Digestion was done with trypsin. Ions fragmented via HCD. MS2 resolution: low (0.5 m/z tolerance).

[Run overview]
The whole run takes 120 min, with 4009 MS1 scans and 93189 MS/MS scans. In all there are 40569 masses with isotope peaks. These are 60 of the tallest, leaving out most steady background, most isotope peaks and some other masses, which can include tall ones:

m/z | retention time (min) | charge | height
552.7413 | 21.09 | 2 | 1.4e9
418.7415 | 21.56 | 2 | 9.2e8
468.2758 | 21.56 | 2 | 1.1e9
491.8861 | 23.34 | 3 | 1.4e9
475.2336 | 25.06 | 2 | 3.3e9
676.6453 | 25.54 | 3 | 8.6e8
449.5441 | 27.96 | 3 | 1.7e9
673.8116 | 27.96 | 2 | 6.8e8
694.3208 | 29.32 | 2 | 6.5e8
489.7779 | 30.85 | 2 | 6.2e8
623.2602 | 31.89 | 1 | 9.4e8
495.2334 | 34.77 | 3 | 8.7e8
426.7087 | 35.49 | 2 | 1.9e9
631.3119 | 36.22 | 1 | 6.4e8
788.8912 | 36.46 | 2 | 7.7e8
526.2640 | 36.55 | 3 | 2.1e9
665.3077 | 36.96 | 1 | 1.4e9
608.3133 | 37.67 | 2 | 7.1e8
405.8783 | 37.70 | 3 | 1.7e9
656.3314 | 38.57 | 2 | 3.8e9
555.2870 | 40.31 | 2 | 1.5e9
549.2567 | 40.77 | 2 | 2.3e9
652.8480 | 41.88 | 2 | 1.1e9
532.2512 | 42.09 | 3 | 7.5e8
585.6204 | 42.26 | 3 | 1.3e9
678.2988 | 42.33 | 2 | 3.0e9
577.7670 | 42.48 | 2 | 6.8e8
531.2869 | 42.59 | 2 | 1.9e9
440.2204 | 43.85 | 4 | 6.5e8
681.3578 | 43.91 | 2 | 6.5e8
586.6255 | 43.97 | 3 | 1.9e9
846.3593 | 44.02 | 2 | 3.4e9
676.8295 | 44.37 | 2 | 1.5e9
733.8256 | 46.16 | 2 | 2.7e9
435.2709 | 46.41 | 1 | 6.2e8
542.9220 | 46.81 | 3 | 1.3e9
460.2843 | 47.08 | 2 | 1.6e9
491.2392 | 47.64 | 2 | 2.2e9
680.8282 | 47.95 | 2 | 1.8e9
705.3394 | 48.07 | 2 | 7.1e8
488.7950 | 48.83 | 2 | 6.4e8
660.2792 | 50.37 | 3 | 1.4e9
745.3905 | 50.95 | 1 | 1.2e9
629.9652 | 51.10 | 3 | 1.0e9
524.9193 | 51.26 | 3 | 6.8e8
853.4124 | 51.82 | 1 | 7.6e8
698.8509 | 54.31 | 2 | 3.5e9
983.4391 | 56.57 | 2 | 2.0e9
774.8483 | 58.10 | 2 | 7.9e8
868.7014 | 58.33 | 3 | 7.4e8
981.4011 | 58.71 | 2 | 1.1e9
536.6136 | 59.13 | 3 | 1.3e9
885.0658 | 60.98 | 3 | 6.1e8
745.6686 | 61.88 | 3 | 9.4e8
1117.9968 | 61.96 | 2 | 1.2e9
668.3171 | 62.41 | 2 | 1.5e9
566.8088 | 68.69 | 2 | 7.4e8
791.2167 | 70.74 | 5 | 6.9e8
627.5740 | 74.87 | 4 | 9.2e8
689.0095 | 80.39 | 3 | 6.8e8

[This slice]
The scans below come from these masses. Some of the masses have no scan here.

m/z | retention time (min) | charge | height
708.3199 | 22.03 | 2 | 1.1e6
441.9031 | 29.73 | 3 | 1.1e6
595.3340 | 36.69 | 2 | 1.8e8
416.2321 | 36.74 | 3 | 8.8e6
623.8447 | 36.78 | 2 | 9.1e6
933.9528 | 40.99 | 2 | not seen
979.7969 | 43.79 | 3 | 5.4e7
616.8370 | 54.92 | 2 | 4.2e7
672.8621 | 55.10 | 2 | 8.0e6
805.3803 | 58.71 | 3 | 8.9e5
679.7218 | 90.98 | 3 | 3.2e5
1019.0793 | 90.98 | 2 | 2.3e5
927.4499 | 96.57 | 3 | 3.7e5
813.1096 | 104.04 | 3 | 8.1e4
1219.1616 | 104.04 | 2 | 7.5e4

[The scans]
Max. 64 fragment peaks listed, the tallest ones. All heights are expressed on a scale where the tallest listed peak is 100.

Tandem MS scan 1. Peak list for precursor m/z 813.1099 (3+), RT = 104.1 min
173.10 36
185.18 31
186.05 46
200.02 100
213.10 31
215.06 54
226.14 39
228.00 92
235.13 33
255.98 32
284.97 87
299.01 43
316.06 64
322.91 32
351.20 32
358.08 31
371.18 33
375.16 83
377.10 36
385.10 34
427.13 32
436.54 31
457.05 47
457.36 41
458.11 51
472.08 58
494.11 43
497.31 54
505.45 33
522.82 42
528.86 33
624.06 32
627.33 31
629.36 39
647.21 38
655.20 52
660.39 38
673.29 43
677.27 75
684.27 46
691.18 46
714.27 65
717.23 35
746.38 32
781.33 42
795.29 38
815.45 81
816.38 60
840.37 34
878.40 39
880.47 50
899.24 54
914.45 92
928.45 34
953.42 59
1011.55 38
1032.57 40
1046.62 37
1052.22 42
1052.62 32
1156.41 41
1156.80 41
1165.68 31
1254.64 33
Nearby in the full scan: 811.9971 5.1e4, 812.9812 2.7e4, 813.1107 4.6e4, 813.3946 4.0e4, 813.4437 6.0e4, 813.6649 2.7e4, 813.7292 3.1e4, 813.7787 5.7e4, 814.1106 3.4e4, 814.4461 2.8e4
Candidate: NLFPQNSLDGSVLVLVNAVYFK 0.99
What each peak is:
y3 457.05
y5 627.33
y7 840.37
y8 953.42
y9 1052.62
y10 1165.68
b2 228.00
b3 375.16
b4 472.08
b6 714.27
b8 914.45
a2 200.02

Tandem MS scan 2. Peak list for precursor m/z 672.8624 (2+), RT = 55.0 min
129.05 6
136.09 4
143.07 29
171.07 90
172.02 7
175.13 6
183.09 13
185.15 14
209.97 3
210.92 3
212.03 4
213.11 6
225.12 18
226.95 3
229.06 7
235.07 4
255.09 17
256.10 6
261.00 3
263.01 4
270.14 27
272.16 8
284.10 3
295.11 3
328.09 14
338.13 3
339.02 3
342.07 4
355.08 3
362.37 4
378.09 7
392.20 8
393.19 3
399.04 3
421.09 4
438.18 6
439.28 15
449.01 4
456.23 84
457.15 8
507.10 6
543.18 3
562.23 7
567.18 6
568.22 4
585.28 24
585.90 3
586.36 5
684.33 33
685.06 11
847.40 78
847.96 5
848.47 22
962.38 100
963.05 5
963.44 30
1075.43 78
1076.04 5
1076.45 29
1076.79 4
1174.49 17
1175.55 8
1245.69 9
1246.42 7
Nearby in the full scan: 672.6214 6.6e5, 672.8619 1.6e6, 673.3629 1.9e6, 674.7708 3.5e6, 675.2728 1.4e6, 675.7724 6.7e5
Candidate: VAVLDYVEPSPR 0.99
What each peak is:
y1 175.13
y2 272.16
y4 456.23
y5 585.28
y6 684.33
y7 847.40
y8 962.38
y9 1075.43
y10 1174.49
y11 1245.69
b2 171.07
b3 270.14
y2-NH3 255.09
y3-NH3 342.07
y4-H2O 438.18
y4-NH3 439.28
y5-H2O 567.18
a2 143.07
immonium Y 136.09
y4 isotope 457.15
y10 isotope 1175.55

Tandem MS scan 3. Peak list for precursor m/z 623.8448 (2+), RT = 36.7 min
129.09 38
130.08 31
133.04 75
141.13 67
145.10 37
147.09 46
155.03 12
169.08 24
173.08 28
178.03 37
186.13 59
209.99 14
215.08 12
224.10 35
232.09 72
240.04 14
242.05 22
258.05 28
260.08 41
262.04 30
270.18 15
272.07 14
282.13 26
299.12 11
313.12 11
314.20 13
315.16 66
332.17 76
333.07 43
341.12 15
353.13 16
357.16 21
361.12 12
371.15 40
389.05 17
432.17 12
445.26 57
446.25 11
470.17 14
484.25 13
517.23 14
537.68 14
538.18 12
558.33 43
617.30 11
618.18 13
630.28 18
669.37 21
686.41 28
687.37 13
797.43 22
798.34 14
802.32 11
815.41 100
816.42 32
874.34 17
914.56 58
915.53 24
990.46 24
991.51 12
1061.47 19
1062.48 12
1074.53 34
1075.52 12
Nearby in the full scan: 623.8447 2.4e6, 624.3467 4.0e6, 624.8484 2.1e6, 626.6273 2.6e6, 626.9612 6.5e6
Candidate: ATC(cam)VEQILK(cam)K 0.90
What each peak is:
y1 147.09
y2 332.17
y3 445.26
y4 558.33
y5 686.41
y6 815.41
y7 914.56
y8 1074.53
y8^2+ 537.68
b2 173.08
b4 432.17
b7 802.32
y1-H2O 129.09
y2-H2O 314.20
y5-NH3 669.37
y6-H2O 797.43
b2-H2O 155.03
a2 145.10
b3-H2O or y2-NH3 315.16
y3 isotope 446.25
y5 isotope 687.37
y6-H2O isotope 798.34
y6 isotope 816.42
y7 isotope 915.53
y8 isotope 1075.52

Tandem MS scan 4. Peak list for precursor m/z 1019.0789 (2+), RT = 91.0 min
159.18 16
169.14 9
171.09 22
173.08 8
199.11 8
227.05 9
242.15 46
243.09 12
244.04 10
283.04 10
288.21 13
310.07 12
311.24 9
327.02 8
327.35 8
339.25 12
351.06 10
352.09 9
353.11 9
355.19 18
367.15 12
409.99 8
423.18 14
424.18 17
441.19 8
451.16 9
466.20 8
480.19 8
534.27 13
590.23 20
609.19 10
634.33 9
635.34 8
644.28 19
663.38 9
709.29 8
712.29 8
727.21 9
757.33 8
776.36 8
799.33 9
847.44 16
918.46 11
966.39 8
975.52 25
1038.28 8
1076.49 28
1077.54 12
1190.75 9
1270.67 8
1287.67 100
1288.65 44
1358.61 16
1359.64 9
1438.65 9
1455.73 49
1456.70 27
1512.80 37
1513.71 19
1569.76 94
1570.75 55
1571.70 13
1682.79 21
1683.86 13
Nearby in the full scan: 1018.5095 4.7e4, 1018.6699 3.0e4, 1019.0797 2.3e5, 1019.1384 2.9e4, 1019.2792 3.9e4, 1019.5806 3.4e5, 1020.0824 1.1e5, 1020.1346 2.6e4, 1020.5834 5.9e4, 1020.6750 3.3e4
Candidate: GLALLGGPAPNTGAALEFVLR 0.99
What each peak is:
y2 288.21
y4 534.27
y5 663.38
y6 776.36
y8 918.46
y9 975.52
y10 1076.49
y12 1287.67
y12^2+ 644.28
y13 1358.61
y14 1455.73
y15 1512.80
y15^2+ 757.33
y16 1569.76
y17 1682.79
b2 171.09
b3 242.15
b4 355.19
y12-NH3 1270.67
a4 327.35
y7 or b10 847.44
y10 isotope 1077.54
y12 isotope 1288.65
y13 isotope 1359.64
y14 isotope 1456.70
y15 isotope 1513.71
y16 isotope 1570.75
y17 isotope 1683.86

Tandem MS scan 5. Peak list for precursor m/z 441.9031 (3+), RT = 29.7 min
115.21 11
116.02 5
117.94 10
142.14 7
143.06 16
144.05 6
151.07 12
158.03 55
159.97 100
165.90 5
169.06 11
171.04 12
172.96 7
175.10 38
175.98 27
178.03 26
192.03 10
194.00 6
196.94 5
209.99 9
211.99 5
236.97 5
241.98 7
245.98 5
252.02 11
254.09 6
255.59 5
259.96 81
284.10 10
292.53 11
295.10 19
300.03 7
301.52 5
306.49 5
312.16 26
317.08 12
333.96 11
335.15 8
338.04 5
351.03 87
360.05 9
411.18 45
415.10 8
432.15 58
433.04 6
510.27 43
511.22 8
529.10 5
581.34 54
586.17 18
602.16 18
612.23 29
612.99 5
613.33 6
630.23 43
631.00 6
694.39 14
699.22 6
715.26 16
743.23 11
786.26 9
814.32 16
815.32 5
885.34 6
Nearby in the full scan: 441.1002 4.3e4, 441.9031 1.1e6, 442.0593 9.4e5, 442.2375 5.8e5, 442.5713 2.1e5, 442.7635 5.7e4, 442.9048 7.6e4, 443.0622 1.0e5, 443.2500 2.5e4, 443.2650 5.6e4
Candidate: C(cam)RDPTLAVVHR 0.99
What each peak is:
y1 175.10
y2 312.16
y3 411.18
y4 510.27
y4^2+ 255.59
y5 581.34
y6 694.39
b2 317.08
b3 432.15
b4 529.10
b5 630.23
b6 743.23
b7 814.32
y1-NH3 158.03
y2-NH3 295.10
b2-NH3 300.03
b3-NH3 415.10
b5-H2O 612.23
b3 isotope 433.04
b7 isotope 815.32

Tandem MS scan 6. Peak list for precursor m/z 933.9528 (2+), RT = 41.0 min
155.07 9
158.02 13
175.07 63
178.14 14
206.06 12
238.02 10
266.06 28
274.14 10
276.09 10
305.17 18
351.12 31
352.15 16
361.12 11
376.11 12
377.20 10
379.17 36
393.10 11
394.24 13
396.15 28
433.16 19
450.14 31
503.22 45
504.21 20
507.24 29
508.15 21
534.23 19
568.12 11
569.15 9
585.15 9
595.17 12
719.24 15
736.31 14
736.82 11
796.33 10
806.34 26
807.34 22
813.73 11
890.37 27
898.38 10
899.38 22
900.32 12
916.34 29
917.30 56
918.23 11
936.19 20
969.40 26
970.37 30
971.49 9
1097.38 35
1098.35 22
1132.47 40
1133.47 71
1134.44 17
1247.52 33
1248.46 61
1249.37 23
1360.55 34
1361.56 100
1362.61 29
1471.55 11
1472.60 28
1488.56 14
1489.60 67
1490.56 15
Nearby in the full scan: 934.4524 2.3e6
Candidate: LGAHQLDYYSTDTQVR 0.99
What each peak is:
y1 175.07
y2 274.14
y4 503.22
y6 719.24
y7 806.34
y8 969.40
y9 1132.47
y10 1247.52
y11 1360.55
y12 1488.56
b4 379.17
b5 507.24
b8 898.38
b8^2+ 450.14
y1-NH3 158.02
b4-H2O 361.12
a4 351.12
y4 isotope 504.21

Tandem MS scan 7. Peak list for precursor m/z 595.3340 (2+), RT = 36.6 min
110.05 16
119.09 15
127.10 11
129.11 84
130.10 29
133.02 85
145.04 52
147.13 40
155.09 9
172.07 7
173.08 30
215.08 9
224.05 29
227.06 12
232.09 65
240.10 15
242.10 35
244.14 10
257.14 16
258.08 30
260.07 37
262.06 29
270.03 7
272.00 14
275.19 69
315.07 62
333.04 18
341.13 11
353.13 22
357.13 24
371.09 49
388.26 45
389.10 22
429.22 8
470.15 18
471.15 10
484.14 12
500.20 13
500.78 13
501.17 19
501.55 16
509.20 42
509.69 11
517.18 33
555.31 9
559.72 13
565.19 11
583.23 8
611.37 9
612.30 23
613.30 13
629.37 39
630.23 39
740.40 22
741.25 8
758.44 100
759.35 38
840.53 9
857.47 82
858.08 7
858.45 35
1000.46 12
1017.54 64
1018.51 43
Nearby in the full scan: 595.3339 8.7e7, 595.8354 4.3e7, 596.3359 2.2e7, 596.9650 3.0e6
Compared with scan 3, the neutral mass is about 57.02 Da lighter. Recurring here: that scan's b2 and y1. Shifted by that mass: scan 3's y2 to 275.19, y3 to 388.26, y5 to 629.37, y6 to 758.44, y7 to 857.47.
Candidate: ATC(cam)VEQILKK 0.99
What each peak is:
y1 147.13
y2 275.19
y3 388.26
y5 629.37
y6 758.44
y7 857.47
y7^2+ 429.22
y8 1017.54
y8^2+ 509.20
y9^2+ 559.72
b2 173.08
b3 333.04
y1-H2O 129.11
y2-H2O 257.14
y2-NH3 258.08
y5-H2O 611.37
y6-H2O 740.40
y7-NH3 840.53
b2-H2O 155.09
b3-H2O 315.07
a2 145.04
y6-H2O isotope 741.25
y6 isotope 759.35
y8 isotope 1018.51

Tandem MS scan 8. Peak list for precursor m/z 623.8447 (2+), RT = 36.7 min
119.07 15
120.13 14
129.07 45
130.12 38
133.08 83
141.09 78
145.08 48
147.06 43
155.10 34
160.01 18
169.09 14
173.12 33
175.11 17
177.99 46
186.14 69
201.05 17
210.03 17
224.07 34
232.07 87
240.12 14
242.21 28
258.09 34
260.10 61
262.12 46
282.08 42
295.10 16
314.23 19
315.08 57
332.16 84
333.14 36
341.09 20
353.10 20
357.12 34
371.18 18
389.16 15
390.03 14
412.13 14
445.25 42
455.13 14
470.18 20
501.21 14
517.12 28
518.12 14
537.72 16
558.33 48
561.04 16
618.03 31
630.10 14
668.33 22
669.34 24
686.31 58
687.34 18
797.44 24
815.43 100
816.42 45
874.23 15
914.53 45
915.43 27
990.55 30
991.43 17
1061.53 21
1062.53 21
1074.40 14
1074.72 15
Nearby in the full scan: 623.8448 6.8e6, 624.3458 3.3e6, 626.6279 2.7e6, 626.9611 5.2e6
The same precursor as scan 3 and at about the same time. The peaks in common include that scan's y2, y3, y4, y5, y6, y7, y8 and y8^2+.
Candidate: ATC(cam)VEQILK(cam)K 0.90
What each peak is:
y1 147.06
y2 332.16
y3 445.25
y4 558.33
y5 686.31
y6 815.43
y7 914.53
y8 1074.40
y8^2+ 537.72
b2 173.12
b5 561.04
b8 915.43
y1-H2O 129.07
y2-H2O 314.23
y5-NH3 669.34
y6-H2O 797.44
b2-H2O 155.10
b3-H2O 315.08
a2 145.08
y5 isotope 687.34
y6 isotope 816.42

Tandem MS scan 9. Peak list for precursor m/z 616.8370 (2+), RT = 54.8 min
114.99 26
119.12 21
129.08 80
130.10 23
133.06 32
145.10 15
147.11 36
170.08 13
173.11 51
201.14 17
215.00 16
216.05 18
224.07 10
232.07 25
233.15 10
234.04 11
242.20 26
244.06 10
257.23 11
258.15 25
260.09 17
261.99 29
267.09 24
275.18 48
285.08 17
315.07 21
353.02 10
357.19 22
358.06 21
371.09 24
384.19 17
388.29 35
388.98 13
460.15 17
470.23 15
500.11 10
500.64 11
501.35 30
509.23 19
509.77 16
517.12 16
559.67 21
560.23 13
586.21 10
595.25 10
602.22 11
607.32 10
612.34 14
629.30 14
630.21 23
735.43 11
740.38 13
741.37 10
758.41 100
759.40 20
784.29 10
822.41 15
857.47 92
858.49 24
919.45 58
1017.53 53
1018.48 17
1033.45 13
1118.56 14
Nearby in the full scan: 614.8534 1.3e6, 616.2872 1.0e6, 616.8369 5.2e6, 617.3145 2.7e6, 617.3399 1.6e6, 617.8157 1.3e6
Against scan 7, the neutral mass is about 43.01 Da heavier. The peaks in common include that scan's y1, y2, y3, y5, y6, y7, y8 and y8^2+. Moved by the same mass: that scan's b2 to 216.05.
Candidate: (carb)-ATC(cam)VEQILKK 0.85 / something unlisted 0.15
What each peak is:
y1 147.11
y2 275.18
y3 388.29
y4 501.35
y5 629.30
y6 758.41
y7 857.47
y8 1017.53
y8^2+ 509.23
y9 1118.56
b1 114.99
b2 216.05
y1-H2O 129.08
y2-H2O 257.23
y2-NH3 258.15
y5-NH3 612.34
y6-H2O 740.38
b5-H2O 586.21
y6 isotope 759.40
y7 isotope 858.49
y8 isotope 1018.48

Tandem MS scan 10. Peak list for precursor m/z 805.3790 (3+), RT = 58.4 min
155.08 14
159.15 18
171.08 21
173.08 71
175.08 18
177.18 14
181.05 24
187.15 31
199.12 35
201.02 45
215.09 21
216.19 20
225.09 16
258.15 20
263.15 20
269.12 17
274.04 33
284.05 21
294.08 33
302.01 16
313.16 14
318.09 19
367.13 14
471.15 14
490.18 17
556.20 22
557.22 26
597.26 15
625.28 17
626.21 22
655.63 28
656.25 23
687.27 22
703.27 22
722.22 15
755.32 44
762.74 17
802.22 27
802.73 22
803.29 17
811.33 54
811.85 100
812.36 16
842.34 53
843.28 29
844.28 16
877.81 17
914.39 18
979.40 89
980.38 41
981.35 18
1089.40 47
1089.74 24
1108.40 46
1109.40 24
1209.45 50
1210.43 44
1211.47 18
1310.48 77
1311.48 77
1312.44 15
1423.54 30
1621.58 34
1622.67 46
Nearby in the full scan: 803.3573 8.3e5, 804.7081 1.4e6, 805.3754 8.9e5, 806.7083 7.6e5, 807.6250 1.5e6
Candidate: AEGDTLGFPTLTTEHSGTYVC(cam)R as its M+2 isotope 0.99
What each peak is:
y1 175.08
y4 597.26
y6 755.32
y7 842.34
y8 979.40
y8^2+ 490.18
y9 1108.40
y10 1209.45
y11 1310.48
y11^2+ 655.63
y12 1423.54
y13^2+ 762.74
y14 1621.58
y14^2+ 811.85
b2 201.02
b3 258.15
b4^2+ 187.15
b6^2+ 294.08
y2-NH3 318.09
y12-H2O^2+ 703.27
b7-H2O 626.21
a2 173.08
y7 isotope 843.28
y8 isotope 980.38
y9 isotope 1109.40
y10 isotope 1210.43
y11 isotope 1311.48

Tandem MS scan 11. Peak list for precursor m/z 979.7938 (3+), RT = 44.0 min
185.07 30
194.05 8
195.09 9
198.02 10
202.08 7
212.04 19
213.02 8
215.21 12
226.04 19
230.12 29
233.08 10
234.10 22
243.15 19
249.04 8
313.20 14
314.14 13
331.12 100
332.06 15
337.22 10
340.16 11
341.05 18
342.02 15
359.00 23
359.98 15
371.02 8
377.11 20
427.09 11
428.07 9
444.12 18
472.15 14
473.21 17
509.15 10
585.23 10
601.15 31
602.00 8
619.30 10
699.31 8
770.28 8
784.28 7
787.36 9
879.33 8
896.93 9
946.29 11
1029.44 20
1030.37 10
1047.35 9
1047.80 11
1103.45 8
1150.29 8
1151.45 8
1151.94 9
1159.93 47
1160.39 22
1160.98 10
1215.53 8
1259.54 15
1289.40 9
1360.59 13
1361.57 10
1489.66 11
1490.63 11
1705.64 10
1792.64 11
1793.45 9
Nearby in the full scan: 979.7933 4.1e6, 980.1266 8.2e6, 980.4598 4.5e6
Candidate: QTFLEPQN(deam)SVSSEETDDNKQNTLPSK 0.70 / QTFLEPQ(deam)NSVSSEETDDNKQNTLPSK 0.25
Positional isomers that this scan does not fully resolve.
What each peak is, assuming the first:
y2 234.10
y3 331.12
y4 444.12
y7 787.36
y9 1029.44
y11 1259.54
y12 1360.59
y13 1489.66
y15 1705.64
y16 1792.64
y16^2+ 896.93
y19^2+ 1047.80
y21^2+ 1159.93
b2 230.12
b3 377.11
b5 619.30
y3-H2O 313.20
y4-NH3 427.09
y7-NH3 770.28
b2-H2O 212.04
b4-H2O 472.15
b4-NH3 473.21
b5-H2O 601.15
b6-NH3 699.31
a2 202.08
y17^2+ or b17-H2O^2+ 946.29
b11-NH3 or y22-H2O^2+ 1215.53
b5-H2O isotope 602.00
y9 isotope 1030.37
y12 isotope 1361.57
y13 isotope 1490.63
y16 isotope 1793.45

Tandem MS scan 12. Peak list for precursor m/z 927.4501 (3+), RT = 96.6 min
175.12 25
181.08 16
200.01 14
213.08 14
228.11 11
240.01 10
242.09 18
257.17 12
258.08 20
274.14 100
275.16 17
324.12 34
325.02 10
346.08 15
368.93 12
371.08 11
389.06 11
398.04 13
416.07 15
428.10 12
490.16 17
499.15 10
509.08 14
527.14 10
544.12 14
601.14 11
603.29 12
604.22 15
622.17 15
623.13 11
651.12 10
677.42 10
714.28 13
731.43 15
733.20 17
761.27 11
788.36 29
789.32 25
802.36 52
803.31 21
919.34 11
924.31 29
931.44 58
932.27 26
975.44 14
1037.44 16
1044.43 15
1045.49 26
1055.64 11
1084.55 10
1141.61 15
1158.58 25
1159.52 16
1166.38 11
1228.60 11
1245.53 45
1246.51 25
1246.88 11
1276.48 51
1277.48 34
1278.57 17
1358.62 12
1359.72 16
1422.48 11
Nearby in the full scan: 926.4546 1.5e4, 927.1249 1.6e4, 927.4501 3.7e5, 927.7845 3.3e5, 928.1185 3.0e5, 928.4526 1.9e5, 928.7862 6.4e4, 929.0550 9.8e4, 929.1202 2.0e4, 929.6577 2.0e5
Candidate: not identified

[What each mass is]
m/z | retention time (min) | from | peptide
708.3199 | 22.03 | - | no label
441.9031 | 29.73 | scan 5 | C(cam)RDPTLAVVHR
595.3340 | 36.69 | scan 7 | ATC(cam)VEQILKK
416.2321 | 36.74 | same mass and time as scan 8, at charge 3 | ATC(cam)VEQILK(cam)K
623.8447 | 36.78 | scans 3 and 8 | ATC(cam)VEQILK(cam)K
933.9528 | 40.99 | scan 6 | LGAHQLDYYSTDTQVR
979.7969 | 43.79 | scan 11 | QTFLEPQN(deam)SVSSEETDDNKQNTLPSK (site uncertain)
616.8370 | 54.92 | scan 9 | (carb)-ATC(cam)VEQILKK
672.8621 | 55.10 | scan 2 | VAVLDYVEPSPR
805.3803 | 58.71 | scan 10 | AEGDTLGFPTLTTEHSGTYVC(cam)R as its M+2 isotope
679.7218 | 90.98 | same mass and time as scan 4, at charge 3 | GLALLGGPAPNTGAALEFVLR
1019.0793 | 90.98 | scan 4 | GLALLGGPAPNTGAALEFVLR
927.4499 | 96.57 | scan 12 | no label
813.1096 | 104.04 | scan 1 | NLFPQNSLDGSVLVLVNAVYFK
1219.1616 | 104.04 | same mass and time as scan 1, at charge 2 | NLFPQNSLDGSVLVLVNAVYFK